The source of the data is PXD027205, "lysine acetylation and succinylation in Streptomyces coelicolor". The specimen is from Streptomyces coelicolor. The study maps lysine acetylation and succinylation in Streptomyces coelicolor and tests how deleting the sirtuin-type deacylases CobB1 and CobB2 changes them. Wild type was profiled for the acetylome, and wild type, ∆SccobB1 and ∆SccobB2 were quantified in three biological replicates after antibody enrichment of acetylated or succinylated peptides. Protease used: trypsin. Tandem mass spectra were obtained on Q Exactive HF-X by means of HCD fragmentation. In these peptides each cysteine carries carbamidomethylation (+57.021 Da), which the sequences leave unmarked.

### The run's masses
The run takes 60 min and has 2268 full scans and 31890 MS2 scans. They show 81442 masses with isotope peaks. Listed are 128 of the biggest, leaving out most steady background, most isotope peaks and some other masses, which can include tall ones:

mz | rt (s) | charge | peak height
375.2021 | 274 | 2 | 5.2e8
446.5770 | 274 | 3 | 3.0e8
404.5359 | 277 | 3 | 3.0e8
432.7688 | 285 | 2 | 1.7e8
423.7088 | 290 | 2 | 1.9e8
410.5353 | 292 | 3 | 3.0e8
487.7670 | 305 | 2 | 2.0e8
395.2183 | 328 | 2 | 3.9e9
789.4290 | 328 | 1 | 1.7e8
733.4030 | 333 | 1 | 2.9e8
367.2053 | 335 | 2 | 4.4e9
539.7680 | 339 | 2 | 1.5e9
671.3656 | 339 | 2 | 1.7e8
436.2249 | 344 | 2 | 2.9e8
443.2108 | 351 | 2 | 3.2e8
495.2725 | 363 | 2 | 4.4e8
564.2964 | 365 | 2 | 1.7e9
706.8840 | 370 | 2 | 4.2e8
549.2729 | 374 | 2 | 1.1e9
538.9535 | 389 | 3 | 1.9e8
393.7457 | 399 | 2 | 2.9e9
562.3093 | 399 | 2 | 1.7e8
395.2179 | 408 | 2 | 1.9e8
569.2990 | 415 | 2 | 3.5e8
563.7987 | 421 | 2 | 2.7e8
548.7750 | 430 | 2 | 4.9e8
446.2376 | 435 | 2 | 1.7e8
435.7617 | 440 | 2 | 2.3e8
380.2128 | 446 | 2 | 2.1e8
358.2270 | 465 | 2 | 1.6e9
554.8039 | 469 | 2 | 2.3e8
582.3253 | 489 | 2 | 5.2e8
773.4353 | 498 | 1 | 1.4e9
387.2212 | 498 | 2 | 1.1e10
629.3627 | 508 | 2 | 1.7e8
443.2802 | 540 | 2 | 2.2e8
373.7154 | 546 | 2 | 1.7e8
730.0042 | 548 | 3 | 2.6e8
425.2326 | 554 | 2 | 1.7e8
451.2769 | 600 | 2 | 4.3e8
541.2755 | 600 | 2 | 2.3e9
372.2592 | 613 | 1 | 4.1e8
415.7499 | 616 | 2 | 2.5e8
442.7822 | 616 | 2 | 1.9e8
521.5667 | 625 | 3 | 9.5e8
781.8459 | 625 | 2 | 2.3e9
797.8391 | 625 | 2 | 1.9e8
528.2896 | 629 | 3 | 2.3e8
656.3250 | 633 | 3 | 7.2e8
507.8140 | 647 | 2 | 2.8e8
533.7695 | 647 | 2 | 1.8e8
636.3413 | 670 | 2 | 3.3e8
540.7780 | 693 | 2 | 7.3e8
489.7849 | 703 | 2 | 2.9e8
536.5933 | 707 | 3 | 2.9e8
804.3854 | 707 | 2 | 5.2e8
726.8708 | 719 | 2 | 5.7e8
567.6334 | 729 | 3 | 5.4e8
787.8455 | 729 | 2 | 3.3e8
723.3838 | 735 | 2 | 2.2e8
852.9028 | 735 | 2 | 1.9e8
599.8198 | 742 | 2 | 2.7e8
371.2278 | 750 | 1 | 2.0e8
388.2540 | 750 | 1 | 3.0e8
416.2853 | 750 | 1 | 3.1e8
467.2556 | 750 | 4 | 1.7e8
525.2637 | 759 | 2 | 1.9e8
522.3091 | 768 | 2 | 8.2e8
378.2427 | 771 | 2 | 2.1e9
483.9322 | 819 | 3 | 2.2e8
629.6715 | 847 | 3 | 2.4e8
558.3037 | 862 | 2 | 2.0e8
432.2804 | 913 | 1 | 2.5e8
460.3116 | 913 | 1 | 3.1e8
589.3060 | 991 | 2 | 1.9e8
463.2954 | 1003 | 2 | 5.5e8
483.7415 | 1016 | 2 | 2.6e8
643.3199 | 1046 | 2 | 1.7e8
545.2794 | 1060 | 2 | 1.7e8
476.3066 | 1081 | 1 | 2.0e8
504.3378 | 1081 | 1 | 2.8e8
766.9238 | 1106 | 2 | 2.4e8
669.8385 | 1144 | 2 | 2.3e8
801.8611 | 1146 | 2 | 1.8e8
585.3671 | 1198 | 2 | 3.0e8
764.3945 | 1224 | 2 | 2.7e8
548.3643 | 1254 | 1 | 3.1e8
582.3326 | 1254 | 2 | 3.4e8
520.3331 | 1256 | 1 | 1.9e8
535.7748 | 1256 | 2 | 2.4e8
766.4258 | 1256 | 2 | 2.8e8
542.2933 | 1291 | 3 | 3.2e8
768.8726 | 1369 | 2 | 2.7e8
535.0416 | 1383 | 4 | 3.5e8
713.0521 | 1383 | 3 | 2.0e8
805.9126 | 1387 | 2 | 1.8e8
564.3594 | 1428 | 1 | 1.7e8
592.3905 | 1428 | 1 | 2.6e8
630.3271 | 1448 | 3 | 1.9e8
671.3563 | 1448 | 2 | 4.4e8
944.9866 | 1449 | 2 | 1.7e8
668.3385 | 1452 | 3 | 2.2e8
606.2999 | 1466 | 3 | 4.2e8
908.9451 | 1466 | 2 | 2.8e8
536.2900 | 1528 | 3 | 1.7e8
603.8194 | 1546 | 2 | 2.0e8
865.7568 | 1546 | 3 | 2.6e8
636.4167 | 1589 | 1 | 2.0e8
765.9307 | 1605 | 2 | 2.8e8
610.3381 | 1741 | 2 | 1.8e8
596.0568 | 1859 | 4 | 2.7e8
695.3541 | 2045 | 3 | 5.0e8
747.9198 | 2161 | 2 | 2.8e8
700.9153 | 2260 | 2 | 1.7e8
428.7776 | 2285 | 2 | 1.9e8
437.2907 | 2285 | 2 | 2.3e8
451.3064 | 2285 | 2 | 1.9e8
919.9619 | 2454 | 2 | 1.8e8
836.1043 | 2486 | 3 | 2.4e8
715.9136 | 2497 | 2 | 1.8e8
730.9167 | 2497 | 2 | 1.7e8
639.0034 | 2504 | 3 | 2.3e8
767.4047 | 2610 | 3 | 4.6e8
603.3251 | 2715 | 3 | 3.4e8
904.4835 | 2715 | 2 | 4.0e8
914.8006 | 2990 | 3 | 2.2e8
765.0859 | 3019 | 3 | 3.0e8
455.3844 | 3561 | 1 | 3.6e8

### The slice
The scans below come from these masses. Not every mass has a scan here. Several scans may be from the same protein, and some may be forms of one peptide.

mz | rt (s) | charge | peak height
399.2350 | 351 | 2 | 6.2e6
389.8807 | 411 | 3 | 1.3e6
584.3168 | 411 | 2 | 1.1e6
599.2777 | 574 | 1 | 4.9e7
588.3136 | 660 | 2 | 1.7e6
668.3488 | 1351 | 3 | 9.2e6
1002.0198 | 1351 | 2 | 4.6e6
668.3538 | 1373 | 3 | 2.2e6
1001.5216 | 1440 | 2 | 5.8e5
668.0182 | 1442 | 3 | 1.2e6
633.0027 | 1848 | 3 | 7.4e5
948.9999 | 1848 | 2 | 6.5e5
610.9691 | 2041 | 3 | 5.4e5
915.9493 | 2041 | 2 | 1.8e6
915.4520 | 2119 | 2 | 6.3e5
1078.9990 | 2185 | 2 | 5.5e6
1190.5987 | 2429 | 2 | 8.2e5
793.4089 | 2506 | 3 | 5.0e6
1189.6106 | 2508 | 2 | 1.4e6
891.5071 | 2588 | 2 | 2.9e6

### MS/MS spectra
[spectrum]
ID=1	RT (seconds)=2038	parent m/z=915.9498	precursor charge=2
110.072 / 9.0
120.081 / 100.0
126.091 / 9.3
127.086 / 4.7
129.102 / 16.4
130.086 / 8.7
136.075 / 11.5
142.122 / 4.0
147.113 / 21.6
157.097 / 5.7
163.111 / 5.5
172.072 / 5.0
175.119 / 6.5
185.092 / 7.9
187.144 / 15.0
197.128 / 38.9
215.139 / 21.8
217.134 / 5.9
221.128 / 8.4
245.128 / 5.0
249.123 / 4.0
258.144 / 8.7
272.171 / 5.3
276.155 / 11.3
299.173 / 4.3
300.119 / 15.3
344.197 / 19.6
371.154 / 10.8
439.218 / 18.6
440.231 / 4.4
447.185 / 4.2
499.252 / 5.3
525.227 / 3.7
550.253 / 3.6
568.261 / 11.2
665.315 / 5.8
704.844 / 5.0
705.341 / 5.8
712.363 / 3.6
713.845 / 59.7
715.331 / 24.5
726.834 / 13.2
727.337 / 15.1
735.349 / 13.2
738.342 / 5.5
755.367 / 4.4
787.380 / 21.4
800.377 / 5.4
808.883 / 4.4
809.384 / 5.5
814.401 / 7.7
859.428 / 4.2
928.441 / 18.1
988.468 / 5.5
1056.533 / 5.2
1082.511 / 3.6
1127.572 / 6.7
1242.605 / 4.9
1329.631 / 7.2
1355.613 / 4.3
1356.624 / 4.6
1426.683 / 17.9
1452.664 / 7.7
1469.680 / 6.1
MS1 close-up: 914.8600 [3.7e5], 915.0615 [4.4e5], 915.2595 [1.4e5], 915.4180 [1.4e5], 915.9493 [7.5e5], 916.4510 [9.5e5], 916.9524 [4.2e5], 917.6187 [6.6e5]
Sequence: unknown

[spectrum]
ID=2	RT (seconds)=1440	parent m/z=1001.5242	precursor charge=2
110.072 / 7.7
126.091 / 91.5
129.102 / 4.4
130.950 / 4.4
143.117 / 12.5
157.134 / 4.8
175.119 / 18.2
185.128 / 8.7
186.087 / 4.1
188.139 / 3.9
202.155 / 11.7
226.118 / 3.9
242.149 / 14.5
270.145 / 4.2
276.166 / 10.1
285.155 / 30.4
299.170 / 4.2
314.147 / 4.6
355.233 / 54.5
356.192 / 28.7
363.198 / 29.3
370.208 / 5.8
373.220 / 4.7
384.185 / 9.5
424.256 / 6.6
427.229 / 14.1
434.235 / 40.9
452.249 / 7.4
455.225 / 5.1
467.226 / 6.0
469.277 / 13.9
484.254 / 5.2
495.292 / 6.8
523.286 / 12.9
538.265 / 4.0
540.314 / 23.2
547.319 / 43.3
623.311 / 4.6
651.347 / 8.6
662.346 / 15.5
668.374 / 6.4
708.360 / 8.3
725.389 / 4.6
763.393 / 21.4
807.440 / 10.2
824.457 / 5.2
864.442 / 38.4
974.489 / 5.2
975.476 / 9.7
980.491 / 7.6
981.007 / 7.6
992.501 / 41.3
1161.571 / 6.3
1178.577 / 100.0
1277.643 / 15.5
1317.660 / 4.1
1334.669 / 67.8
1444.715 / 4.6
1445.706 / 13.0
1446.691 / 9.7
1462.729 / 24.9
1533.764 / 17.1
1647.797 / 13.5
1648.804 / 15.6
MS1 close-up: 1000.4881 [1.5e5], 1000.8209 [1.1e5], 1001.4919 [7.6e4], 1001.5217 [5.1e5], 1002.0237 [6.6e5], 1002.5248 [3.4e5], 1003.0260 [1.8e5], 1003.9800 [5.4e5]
Sequence: LAK[+42.0106]NAQGVWQTTDIASTR
Confidence: confident
Identified fragments: [(1178.577, "y10"), (126.091, "immonium K(ac)-NH3"), (1334.669, "y12"), (355.233, "b3"), (547.319, "y5"), (992.501, "y9"), (434.235, "y4"), (864.442, "y8"), (285.155, "internal K[+42.0106]N"), (363.198, "y3"), (356.192, "internal AK[+42.0106]N"), (1462.729, "y13"), (540.314, "b5"), (763.393, "y7"), (175.119, "y1"), (1533.764, "y14"), (1648.804, "y15 13C"), (1277.643, "y11"), (662.346, "y6"), (242.149, "internal AK[+42.0106]"), (427.229, "internal AK[+42.0106]NA"), (469.277, "b4"), (1647.797, "y15"), (1445.706, "y13-NH3"), (523.286, "b5-NH3"), (143.117, "immonium K(ac)"), (807.440, "b8-NH3"), (276.166, "y2"), (975.476, "y9-NH3"), (185.128, "b2"), (651.347, "b6-NH3"), (708.360, "b7-NH3"), (452.249, "b4-NH3"), (668.374, "b6"), (824.457, "b8"), (974.489, "y9-H2O"), (484.254, "internal K[+42.0106]NAQ"), (157.134, "a2"), (1444.715, "y13-H2O"), (725.389, "b7"), (314.147, "internal NAQ"), (186.087, "internal NA")]

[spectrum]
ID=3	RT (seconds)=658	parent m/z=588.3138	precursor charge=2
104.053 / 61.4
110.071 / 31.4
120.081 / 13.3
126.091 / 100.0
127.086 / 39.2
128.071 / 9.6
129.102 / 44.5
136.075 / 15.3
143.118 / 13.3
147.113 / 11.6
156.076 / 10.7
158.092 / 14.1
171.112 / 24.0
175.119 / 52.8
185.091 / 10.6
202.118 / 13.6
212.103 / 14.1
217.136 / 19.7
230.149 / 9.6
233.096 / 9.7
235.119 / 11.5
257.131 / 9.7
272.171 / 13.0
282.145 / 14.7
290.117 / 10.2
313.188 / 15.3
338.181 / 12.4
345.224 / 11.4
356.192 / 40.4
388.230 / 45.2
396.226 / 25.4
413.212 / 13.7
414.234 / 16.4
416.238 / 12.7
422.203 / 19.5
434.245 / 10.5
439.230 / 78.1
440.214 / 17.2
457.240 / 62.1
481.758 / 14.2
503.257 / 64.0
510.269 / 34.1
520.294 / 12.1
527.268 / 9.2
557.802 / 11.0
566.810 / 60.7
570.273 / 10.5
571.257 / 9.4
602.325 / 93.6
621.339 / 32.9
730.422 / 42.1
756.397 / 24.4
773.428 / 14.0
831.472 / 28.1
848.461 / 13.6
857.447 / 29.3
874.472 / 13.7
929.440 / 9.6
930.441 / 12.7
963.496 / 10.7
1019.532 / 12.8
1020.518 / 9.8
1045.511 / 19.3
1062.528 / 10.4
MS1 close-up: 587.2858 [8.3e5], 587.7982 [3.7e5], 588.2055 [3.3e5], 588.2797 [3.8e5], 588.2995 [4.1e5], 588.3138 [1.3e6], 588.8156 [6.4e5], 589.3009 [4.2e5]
Sequence: no confident match

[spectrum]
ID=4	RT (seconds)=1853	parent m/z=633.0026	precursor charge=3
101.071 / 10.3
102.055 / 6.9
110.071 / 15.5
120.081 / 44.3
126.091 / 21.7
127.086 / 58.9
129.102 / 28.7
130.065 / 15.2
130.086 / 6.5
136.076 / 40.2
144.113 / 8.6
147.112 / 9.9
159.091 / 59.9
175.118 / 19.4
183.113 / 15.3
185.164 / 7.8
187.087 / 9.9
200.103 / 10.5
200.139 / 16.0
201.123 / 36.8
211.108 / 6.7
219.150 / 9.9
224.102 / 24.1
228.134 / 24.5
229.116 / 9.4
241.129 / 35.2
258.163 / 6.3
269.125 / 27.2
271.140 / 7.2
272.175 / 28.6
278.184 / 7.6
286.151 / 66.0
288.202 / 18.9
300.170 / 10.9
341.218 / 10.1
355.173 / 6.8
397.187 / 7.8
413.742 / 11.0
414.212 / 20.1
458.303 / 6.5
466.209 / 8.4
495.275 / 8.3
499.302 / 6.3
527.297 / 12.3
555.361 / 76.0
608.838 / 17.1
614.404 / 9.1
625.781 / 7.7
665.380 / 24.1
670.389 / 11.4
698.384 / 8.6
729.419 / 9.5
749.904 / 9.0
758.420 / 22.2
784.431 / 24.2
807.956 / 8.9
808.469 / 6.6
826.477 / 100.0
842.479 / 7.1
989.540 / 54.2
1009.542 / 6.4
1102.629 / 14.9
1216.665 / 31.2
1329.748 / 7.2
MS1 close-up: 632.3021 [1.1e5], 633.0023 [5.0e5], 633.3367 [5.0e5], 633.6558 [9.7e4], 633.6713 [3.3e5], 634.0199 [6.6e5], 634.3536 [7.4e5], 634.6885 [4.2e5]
Sequence: EVWSVAQAAK[+43.0058]NDPAVLR
Confidence: fairly confident
Identified fragments: [(555.361, "y5"), (159.091, "immonium W"), (201.123, "a2"), (784.431, "y7"), (175.118, "y1"), (288.202, "y2"), (670.389, "y6"), (101.071, "immonium Q"), (229.116, "b2"), (698.384, "y13++"), (397.187, "b3-H2O"), (278.184, "y5++"), (271.140, "internal AQA"), (102.055, "a1"), (211.108, "b2-H2O"), (458.303, "y4"), (1009.542, "y9-NH3")]

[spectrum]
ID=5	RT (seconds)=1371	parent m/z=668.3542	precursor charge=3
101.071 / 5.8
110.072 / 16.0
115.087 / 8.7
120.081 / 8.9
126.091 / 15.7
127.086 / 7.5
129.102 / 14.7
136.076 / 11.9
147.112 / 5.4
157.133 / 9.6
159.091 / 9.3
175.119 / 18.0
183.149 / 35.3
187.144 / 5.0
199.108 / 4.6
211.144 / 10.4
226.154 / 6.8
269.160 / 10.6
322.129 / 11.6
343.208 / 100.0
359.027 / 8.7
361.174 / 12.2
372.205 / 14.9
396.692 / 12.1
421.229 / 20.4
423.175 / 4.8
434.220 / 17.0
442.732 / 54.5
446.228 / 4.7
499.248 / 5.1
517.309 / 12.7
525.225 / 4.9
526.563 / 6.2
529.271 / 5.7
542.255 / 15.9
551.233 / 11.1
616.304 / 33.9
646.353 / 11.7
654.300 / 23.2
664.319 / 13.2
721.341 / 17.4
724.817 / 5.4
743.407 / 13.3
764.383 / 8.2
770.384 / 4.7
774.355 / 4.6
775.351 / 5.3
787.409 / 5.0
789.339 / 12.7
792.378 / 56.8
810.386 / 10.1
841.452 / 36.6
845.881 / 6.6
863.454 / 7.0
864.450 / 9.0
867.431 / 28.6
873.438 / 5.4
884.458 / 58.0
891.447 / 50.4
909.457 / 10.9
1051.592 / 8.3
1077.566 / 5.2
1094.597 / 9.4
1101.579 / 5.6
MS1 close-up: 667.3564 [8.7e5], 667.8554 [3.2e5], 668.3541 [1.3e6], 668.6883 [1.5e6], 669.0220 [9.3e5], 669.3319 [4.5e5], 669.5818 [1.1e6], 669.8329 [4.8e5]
Sequence: DIAADQSAHLHTDLARLR
Confidence: tentative
Identified fragments: [(175.119, "y1"), (110.072, "immonium H"), (101.071, "immonium Q")]

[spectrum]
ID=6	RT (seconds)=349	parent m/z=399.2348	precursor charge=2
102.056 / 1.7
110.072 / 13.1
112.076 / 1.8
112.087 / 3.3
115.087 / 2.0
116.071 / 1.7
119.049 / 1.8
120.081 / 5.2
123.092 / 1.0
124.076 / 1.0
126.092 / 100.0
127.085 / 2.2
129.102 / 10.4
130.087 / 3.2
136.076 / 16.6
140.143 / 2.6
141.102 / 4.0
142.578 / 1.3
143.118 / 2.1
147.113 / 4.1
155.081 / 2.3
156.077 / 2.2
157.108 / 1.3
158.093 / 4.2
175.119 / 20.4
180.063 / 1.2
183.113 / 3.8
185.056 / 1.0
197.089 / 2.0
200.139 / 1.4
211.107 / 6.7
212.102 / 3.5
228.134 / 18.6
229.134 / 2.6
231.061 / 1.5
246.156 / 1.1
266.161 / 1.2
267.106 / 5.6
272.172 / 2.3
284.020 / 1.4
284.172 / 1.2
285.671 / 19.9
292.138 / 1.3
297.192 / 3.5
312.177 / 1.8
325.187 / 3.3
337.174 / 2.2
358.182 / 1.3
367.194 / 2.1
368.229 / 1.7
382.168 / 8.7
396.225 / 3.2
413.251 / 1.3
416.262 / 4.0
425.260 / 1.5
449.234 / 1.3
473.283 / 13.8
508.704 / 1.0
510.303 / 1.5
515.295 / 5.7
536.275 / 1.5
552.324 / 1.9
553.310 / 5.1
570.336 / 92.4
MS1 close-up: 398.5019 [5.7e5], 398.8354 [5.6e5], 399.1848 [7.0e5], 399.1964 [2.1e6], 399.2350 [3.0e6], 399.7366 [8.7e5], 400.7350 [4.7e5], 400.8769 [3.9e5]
Sequence: GK[+42.0106]PGGLAR
Confidence: leaning
Identified fragments: [(126.092, "immonium K(ac)-NH3"), (570.336, "y6"), (175.119, "y1"), (285.671, "y6++"), (228.134, "b2"), (473.283, "y5"), (211.107, "b2-NH3"), (553.310, "y6-NH3"), (158.093, "y1-NH3"), (416.262, "y4"), (297.192, "a3"), (212.102, "internal PGG"), (325.187, "b3"), (112.087, "immonium R-NH3"), (396.225, "internal PGGLA"), (155.081, "internal PG"), (127.085, "internal PG-CO"), (143.118, "immonium K(ac)"), (312.177, "b7++"), (200.139, "a2"), (157.108, "y1-H2O"), (246.156, "y2")]

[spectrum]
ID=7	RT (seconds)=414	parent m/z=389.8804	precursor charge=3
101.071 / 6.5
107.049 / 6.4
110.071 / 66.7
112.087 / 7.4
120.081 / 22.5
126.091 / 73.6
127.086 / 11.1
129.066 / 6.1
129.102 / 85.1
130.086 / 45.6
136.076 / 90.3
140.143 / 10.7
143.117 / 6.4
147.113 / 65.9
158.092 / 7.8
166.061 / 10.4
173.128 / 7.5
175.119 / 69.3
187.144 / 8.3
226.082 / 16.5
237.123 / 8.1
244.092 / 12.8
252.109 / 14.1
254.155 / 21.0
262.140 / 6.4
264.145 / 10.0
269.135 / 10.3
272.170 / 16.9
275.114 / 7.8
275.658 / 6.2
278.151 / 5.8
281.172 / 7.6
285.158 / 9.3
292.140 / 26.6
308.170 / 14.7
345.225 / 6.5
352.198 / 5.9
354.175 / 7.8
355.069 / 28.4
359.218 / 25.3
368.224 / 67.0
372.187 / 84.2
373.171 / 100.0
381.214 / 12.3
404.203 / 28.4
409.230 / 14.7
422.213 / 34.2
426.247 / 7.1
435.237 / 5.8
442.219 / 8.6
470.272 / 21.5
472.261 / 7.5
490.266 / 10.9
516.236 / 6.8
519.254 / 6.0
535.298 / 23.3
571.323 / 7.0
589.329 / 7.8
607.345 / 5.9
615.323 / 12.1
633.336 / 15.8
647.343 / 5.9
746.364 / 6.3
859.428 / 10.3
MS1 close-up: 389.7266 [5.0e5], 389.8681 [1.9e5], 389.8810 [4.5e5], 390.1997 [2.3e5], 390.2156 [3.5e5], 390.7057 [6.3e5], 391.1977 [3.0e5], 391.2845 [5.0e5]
Sequence: HNK[+42.0106]IYTPPR
Confidence: confident
Identified fragments: [(136.076, "immonium Y"), (126.091, "immonium K(ac)-NH3"), (175.119, "y1"), (110.071, "immonium H"), (422.213, "b3"), (404.203, "b3-H2O"), (535.298, "b4"), (470.272, "y4"), (272.170, "y2"), (633.336, "y5"), (252.109, "b2"), (615.323, "y5-H2O"), (158.092, "y1-NH3"), (112.087, "immonium R-NH3"), (143.117, "immonium K(ac)"), (352.198, "y3-NH3")]

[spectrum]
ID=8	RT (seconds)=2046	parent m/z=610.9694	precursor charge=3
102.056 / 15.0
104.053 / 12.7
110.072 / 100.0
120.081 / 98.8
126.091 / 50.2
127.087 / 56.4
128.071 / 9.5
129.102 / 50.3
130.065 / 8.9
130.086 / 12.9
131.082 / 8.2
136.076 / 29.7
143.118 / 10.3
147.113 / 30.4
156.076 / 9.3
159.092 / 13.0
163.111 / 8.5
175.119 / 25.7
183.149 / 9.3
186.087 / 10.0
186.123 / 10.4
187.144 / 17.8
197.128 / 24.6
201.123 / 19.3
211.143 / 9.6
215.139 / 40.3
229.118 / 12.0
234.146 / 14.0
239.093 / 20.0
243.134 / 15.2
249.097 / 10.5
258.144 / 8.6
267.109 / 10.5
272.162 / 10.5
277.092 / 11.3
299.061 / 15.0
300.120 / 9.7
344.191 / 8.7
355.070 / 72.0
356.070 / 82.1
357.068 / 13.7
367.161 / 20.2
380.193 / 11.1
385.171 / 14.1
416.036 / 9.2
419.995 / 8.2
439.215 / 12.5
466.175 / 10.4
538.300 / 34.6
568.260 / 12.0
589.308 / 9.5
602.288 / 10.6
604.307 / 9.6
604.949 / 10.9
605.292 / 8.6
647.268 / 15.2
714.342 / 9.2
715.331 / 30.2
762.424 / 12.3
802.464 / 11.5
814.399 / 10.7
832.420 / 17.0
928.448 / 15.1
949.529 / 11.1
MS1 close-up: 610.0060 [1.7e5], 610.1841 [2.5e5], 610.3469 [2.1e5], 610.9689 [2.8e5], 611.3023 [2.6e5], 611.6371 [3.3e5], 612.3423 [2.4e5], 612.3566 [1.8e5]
Sequence: ITFPSDAK[+43.0058]NVFEYEK
Confidence: leaning
Identified fragments: [(120.081, "immonium F"), (129.102, "y1-H2O"), (215.139, "b2"), (147.113, "y1"), (715.331, "y5"), (136.076, "immonium Y"), (197.128, "b2-H2O"), (187.144, "a2"), (928.448, "y7"), (102.056, "immonium E"), (130.086, "y1-NH3"), (439.215, "y3"), (568.260, "y4"), (814.399, "y6"), (300.120, "internal PSD"), (714.342, "b7-H2O"), (344.191, "b3-H2O"), (258.144, "y2-H2O"), (605.292, "precursor-NH3+++")]

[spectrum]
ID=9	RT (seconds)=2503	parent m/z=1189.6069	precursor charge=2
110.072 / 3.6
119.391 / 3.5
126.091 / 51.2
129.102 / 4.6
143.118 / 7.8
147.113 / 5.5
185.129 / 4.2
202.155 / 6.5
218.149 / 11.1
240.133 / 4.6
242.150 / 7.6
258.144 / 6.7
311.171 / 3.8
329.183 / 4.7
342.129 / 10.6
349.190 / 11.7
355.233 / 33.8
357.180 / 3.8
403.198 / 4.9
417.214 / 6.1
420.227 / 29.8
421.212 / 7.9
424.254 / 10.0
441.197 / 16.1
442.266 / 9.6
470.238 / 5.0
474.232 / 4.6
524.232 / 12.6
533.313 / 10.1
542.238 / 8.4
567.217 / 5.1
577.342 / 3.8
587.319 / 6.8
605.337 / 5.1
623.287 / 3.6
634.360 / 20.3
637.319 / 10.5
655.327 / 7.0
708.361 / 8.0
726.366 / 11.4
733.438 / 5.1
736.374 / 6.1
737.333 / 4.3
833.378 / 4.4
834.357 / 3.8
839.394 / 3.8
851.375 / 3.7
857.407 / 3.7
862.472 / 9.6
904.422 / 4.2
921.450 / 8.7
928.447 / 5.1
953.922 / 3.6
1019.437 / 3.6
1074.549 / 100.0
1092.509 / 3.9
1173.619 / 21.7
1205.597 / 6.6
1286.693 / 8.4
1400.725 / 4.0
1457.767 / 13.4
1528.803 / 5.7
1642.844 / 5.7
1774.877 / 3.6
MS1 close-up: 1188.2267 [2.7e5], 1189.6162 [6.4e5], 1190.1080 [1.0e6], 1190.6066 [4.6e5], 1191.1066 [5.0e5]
Sequence: LAK[+42.0106]SYMNAGNLVPDEVTIAMAK
Confidence: confident
Identified fragments: [(1074.549, "y10"), (126.091, "immonium K(ac)-NH3"), (355.233, "b3"), (420.227, "y4"), (1173.619, "y11"), (634.360, "y6"), (441.197, "internal VPDE"), (1457.767, "y14"), (349.190, "y3"), (218.149, "y2"), (342.129, "internal PDE"), (533.313, "y5"), (424.254, "b4-H2O"), (862.472, "y8"), (442.266, "b4"), (921.450, "b8"), (1286.693, "y12"), (421.212, "internal K[+42.0106]SY"), (143.118, "immonium K(ac)"), (242.150, "internal AK[+42.0106]"), (655.327, "internal PDEVTI"), (587.319, "y11++"), (258.144, "internal K[+42.0106]S"), (1205.597, "b11"), (417.214, "internal TIAM"), (736.374, "b6"), (1642.844, "y16"), (1528.803, "y15"), (147.113, "y1"), (403.198, "y4-NH3"), (329.183, "internal AK[+42.0106]S"), (240.133, "internal K[+42.0106]S-H2O"), (129.102, "y1-H2O"), (833.378, "b7-NH3"), (185.129, "b2"), (904.422, "b8-NH3"), (1092.509, "b10"), (311.171, "internal AK[+42.0106]S-H2O")]

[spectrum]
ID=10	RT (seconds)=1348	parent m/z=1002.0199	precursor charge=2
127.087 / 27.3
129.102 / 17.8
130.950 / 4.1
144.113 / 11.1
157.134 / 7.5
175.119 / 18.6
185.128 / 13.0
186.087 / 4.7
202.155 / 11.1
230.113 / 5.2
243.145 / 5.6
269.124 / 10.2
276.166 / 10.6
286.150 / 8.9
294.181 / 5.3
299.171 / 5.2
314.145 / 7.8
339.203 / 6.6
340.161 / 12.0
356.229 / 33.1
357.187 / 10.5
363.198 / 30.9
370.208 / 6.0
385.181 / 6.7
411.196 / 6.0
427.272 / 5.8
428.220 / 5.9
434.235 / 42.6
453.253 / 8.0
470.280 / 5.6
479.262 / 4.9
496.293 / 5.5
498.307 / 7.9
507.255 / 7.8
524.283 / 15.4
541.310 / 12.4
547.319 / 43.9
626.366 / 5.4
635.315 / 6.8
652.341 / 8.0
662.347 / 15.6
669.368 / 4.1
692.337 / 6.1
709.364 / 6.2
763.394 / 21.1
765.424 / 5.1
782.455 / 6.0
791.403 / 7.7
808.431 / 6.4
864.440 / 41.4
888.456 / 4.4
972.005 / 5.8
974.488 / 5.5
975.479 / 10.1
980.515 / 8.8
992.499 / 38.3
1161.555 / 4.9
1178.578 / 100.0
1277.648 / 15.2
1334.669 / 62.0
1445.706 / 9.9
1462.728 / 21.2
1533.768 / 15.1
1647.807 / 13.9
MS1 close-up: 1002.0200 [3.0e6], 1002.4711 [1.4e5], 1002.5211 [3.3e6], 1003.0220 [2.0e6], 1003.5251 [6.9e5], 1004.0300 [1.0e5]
Compared with scan 2, this peptide measures about 0.99 Da heavier. Recurring here: that scan's y8, y9, y10, y11, y12, y13, y14 and y15. Moved by the same mass: that scan's b3 to 356.229, b5 to 541.310, b6 to 669.368.
Sequence: LAK[+43.0058]NAQGVWQTTDIASTR
Confidence: fairly confident
Identified fragments: [(1178.578, "y10"), (1334.669, "y12"), (547.319, "y5"), (434.235, "y4"), (864.440, "y8"), (992.499, "y9"), (356.229, "b3"), (363.198, "y3"), (1462.728, "y13"), (763.394, "y7"), (175.119, "y1"), (662.347, "y6"), (524.283, "b5-NH3"), (1277.648, "y11"), (1533.768, "y14"), (1647.807, "y15"), (185.128, "b2"), (541.310, "b5"), (276.166, "y2"), (357.187, "internal AK[+43.0058]N"), (975.479, "y9-NH3"), (1445.706, "y13-NH3"), (286.150, "internal K[+43.0058]N"), (652.341, "b6-NH3"), (314.145, "internal NAQ"), (157.134, "a2"), (339.203, "b3-NH3"), (808.431, "b8-NH3"), (709.364, "b7-NH3"), (243.145, "internal AK[+43.0058]"), (974.488, "y9-H2O"), (230.113, "internal QT"), (1161.555, "y10-NH3"), (186.087, "internal NA"), (669.368, "b6")]

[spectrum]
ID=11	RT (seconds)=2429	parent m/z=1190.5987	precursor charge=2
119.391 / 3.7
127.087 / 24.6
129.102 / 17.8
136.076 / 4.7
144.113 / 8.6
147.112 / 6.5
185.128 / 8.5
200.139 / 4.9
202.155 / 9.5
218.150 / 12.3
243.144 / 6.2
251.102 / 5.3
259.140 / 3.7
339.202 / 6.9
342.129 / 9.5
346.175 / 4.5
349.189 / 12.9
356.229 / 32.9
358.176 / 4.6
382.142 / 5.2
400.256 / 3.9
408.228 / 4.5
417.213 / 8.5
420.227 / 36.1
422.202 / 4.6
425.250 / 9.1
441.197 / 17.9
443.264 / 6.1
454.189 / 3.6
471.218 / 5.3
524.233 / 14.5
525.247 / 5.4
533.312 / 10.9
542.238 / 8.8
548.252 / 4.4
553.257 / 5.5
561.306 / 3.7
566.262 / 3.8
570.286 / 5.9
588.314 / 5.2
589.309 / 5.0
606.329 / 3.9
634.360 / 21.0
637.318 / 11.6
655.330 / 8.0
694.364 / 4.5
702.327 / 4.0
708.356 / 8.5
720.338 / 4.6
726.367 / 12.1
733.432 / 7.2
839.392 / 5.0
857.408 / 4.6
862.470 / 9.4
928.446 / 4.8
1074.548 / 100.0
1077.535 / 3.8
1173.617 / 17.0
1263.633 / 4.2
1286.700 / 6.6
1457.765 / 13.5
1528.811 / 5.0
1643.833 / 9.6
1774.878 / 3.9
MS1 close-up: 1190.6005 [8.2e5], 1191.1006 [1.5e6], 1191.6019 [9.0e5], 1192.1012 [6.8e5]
Compared with scan 9, the neutral mass is about 1.98 Da heavier. The peaks in common include that scan's y5, y6, y8, y10, y11, y12, y14 and y15.
Sequence: LAK[+27.9949]SYM[+15.9949]NAGNLVPDEVTIAMAK
Confidence: fairly confident
Identified fragments: [(1074.548, "y10"), (420.227, "y4"), (634.360, "y6"), (441.197, "internal VPDE"), (129.102, "y1-H2O"), (1173.617, "y11"), (1457.765, "y14"), (349.189, "y3"), (218.150, "y2"), (533.312, "y5"), (342.129, "internal PDE"), (862.470, "y8"), (185.128, "b2"), (655.330, "internal PDEVTI"), (733.432, "y7"), (1286.700, "y12"), (147.112, "y1"), (251.102, "internal SY"), (1528.811, "y15"), (200.139, "y2-H2O"), (136.076, "immonium Y"), (720.338, "b6-H2O")]

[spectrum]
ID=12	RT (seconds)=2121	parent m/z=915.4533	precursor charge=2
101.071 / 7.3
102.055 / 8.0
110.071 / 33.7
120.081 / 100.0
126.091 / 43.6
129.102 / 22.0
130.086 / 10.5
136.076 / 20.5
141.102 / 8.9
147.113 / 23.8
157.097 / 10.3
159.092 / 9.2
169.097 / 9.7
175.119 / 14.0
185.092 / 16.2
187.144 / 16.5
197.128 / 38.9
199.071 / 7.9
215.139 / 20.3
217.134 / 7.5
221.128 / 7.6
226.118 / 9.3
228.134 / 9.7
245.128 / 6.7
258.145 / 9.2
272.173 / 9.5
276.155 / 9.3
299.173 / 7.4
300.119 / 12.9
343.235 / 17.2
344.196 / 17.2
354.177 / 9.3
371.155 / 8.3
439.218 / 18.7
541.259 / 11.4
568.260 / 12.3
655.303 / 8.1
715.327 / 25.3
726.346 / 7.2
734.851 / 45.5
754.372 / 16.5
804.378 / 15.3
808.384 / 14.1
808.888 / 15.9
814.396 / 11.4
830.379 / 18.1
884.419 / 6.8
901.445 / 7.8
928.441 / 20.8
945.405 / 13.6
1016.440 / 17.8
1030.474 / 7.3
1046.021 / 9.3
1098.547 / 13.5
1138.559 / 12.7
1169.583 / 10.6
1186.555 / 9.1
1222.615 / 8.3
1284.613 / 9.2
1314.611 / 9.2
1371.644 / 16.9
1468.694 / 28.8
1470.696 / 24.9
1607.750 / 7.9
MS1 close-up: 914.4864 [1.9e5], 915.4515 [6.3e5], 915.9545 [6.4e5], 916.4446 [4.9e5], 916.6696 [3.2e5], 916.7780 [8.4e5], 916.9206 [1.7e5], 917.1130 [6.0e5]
Sequence: ITFPSDAK[+42.0106]NVFEYEK
Confidence: confident
Identified fragments: [(120.081, "immonium F"), (734.851, "y12++"), (126.091, "immonium K(ac)-NH3"), (197.128, "b2-H2O"), (1468.694, "y12"), (715.327, "y5"), (147.113, "y1"), (129.102, "y1-H2O"), (928.441, "y7"), (136.076, "immonium Y"), (215.139, "b2"), (439.218, "y3"), (344.196, "b3-H2O"), (1371.644, "y11"), (187.144, "a2"), (185.092, "internal PS"), (808.888, "y13++ 13C"), (808.384, "y13++"), (1098.547, "y8"), (300.119, "internal PSD"), (568.260, "y4"), (541.259, "y8-NH3++"), (814.396, "y6"), (1169.583, "y9"), (130.086, "y1-NH3"), (157.097, "internal PS-CO"), (276.155, "y2"), (1284.613, "y10"), (258.145, "y2-H2O"), (371.155, "internal PSDA"), (655.303, "internal PSDAK[+42.0106]N"), (102.055, "immonium E"), (217.134, "internal FP-CO"), (245.128, "internal FP")]

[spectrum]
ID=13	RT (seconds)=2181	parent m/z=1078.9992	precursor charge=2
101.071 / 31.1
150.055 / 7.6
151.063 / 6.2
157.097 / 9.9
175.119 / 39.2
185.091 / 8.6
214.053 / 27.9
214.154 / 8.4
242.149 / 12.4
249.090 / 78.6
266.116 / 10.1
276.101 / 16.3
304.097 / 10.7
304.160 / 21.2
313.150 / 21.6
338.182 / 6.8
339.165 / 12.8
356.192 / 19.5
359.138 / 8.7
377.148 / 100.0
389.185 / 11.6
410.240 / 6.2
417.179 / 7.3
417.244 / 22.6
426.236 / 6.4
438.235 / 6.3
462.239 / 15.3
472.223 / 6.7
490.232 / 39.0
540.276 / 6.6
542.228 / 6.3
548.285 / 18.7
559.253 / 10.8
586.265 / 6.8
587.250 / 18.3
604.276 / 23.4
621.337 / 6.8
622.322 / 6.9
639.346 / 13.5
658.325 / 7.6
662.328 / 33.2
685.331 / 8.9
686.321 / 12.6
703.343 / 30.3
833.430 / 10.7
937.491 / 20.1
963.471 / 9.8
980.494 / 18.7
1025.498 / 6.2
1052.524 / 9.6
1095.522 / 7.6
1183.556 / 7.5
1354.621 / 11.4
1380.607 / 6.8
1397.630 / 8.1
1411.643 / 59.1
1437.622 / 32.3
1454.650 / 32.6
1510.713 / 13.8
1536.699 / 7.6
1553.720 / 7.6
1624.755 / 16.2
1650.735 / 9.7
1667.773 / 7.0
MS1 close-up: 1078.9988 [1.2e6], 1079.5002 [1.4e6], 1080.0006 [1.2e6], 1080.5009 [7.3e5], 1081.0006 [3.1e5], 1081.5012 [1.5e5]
Sequence: not identified

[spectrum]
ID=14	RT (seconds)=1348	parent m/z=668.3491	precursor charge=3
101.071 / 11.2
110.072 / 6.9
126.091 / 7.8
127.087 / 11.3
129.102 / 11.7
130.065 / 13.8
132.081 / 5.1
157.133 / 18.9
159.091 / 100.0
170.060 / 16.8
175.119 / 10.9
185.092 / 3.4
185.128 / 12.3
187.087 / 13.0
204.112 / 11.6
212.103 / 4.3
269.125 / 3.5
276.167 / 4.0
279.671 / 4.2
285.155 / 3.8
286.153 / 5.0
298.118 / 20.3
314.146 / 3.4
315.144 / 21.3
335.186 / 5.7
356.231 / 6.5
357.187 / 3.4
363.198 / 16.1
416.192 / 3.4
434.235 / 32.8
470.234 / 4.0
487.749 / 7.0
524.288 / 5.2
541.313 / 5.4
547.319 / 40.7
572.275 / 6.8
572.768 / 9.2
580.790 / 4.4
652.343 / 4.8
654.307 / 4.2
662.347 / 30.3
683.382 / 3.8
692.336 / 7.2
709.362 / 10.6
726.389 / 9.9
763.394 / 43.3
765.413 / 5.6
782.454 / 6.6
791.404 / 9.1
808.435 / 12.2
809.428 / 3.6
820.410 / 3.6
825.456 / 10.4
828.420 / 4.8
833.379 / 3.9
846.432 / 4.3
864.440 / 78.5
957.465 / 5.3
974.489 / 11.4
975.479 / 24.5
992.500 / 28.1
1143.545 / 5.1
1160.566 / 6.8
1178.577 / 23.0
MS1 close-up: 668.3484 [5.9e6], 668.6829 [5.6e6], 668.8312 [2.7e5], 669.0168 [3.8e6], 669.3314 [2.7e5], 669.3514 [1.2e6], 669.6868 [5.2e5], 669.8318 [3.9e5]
Same neutral mass as scan 10, at another charge and at about the same time. Shared peaks include that scan's y3, y4, y5, y6, y7, y8, y9 and y10.
Sequence: LAK[+43.0058]NAQGVWQTTDIASTR
Confidence: fairly confident
Identified fragments: [(159.091, "immonium W"), (864.440, "y8"), (763.394, "y7"), (547.319, "y5"), (434.235, "y4"), (662.347, "y6"), (992.500, "y9"), (975.479, "y9-NH3"), (1178.577, "y10"), (315.144, "internal WQ"), (157.133, "a2"), (363.198, "y3"), (185.128, "b2"), (808.435, "b8-NH3"), (974.489, "y9-H2O"), (101.071, "immonium Q"), (175.119, "y1"), (709.362, "b7-NH3"), (825.456, "b8"), (726.389, "b7"), (487.749, "y9-H2O++"), (1160.566, "y10-H2O"), (356.231, "b3"), (335.186, "b6++"), (541.313, "b5"), (286.153, "internal K[+43.0058]N"), (652.343, "b6-NH3"), (580.790, "y10-H2O++"), (846.432, "y8-H2O"), (276.167, "y2"), (285.155, "internal QGV"), (314.146, "internal NAQ"), (357.187, "internal AK[+43.0058]N"), (416.192, "internal WQT")]

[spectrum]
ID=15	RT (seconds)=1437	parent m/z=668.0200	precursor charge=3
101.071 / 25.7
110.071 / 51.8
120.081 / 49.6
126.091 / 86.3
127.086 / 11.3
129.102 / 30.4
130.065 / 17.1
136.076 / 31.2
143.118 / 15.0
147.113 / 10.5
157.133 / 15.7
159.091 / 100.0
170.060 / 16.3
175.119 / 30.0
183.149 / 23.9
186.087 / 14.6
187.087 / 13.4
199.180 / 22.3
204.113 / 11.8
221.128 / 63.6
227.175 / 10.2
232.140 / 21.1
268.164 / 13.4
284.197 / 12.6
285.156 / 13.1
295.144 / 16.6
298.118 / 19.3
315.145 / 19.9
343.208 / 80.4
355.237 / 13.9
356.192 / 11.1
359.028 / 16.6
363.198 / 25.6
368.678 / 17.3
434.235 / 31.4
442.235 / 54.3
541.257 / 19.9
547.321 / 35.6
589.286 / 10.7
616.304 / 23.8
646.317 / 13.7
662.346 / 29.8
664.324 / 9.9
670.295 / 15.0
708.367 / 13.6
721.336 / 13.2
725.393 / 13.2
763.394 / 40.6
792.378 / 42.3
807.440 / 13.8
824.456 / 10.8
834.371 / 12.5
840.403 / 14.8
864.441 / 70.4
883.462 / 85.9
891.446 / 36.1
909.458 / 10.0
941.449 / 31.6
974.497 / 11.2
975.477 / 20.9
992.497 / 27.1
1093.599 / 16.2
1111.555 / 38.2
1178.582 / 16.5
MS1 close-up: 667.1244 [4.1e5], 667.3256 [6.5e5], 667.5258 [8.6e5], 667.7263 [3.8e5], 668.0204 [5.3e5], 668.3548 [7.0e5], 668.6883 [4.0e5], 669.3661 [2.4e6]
Same neutral mass as scan 2, in a different charge state and at about the same time. The peaks in common include that scan's y3, y4, y5, y6, y7, y8, y9 and y10.
Sequence: LAK[+42.0106]NAQGVWQTTDIASTR
Confidence: confident
Identified fragments: [(159.091, "immonium W"), (126.091, "immonium K(ac)-NH3"), (864.441, "y8"), (763.394, "y7"), (547.321, "y5"), (434.235, "y4"), (175.119, "y1"), (662.346, "y6"), (992.497, "y9"), (101.071, "immonium Q"), (363.198, "y3"), (975.477, "y9-NH3"), (1178.582, "y10"), (157.133, "a2"), (143.118, "immonium K(ac)"), (355.237, "b3"), (807.440, "b8-NH3"), (708.367, "b7-NH3"), (725.393, "b7"), (285.156, "internal QGV"), (974.497, "y9-H2O"), (356.192, "internal AK[+42.0106]N"), (824.456, "b8"), (909.458, "y16++")]

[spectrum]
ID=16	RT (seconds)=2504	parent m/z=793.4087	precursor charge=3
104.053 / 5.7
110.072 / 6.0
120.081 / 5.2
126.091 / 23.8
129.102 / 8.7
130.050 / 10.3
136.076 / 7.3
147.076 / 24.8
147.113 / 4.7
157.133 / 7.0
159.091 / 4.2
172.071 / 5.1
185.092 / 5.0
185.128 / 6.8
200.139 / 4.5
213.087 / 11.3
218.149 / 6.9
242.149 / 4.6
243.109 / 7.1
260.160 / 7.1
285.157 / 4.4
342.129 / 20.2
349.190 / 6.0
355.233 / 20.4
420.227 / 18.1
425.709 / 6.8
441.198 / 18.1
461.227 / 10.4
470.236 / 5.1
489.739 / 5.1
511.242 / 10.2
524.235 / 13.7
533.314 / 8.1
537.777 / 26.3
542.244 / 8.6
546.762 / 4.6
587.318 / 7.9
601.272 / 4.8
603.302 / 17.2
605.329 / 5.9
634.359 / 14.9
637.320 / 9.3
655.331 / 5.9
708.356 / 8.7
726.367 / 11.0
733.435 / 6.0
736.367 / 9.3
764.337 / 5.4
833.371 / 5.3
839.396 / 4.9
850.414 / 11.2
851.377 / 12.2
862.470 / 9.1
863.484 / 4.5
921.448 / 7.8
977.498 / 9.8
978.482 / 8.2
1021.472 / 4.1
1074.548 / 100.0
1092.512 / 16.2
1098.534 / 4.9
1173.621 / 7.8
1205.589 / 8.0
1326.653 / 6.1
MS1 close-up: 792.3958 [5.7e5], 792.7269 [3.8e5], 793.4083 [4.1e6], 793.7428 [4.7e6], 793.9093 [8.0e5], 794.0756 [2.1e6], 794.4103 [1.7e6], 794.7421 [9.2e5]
Same neutral mass as scan 9, at another charge and at about the same time. The peaks in common include scan 9's y3, y4, y5, y6, y8, y10, y11 and y11++.
Sequence: LAK[+42.0106]SYMNAGNLVPDEVTIAMAK
Confidence: confident
Identified fragments: [(1074.548, "y10"), (537.777, "y10++"), (126.091, "immonium K(ac)-NH3"), (355.233, "b3"), (342.129, "internal PDE"), (441.198, "internal VPDE"), (420.227, "y4"), (603.302, "b11++"), (1092.512, "b10"), (634.359, "y6"), (213.087, "internal PD"), (850.414, "b7"), (461.227, "b8++"), (977.498, "y9"), (736.367, "b6"), (862.470, "y8"), (129.102, "y1-H2O"), (542.244, "internal PDEVT"), (533.314, "y5"), (1205.589, "b11"), (587.318, "y11++"), (1173.621, "y11"), (921.448, "b8"), (136.076, "immonium Y"), (243.109, "internal NAG"), (157.133, "a2"), (218.149, "y2"), (185.128, "b2"), (425.709, "b7++"), (349.190, "y3"), (605.329, "b5"), (655.331, "internal PDEVTI"), (104.053, "immonium M"), (489.739, "b9++"), (172.071, "internal GN"), (185.092, "internal PD-CO"), (147.113, "y1"), (546.762, "b10++"), (242.149, "internal AK[+42.0106]"), (200.139, "y2-H2O"), (285.157, "internal GNL")]

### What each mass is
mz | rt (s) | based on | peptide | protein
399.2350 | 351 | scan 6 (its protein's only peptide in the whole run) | GK[+42.0106]PGGLAR (uncertain) | Phospholipid/glycerol acyltransferase domain-containing protein (Q9S2M2), if the peptide is right (rests on one peptide)
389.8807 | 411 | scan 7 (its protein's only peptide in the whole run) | HNK[+42.0106]IYTPPR | Iron-sulphur-binding reductase (Q9X8V5) (rests on one peptide)
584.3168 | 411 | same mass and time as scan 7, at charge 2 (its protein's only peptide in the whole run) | HNK[+42.0106]IYTPPR | Iron-sulphur-binding reductase (Q9X8V5) (rests on one peptide)
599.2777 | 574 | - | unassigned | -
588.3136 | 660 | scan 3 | unassigned | -
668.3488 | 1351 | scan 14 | LAK[+43.0058]NAQGVWQTTDIASTR | Lipoprotein (Q9KY80)
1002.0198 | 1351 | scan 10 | LAK[+43.0058]NAQGVWQTTDIASTR | Lipoprotein (Q9KY80)
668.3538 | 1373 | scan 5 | DIAADQSAHLHTDLARLR (uncertain) | -
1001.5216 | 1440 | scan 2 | LAK[+42.0106]NAQGVWQTTDIASTR | Lipoprotein (Q9KY80)
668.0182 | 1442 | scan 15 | LAK[+42.0106]NAQGVWQTTDIASTR | Lipoprotein (Q9KY80)
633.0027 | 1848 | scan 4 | EVWSVAQAAK[+43.0058]NDPAVLR | redH
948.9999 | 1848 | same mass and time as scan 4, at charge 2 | EVWSVAQAAK[+43.0058]NDPAVLR | redH
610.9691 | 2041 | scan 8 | ITFPSDAK[+43.0058]NVFEYEK (uncertain) | Lipoprotein (Q9KY80), if the peptide is right
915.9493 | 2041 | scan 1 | unassigned | -
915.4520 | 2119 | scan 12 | ITFPSDAK[+42.0106]NVFEYEK | Lipoprotein (Q9KY80)
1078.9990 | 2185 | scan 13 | unassigned | -
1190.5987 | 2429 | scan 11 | LAK[+27.9949]SYM[+15.9949]NAGNLVPDEVTIAMAK | adk
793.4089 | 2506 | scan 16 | LAK[+42.0106]SYMNAGNLVPDEVTIAMAK | adk
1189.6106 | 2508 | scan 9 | LAK[+42.0106]SYMNAGNLVPDEVTIAMAK | adk
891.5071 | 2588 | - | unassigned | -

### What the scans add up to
- Scans 2, 10, 12, 14 and 15: 2 peptides of Lipoprotein (SCO5022, Q9KY80). These scans cover residues 65-79 and 196-213 of its 220 residues. Scan 8 may belong here too.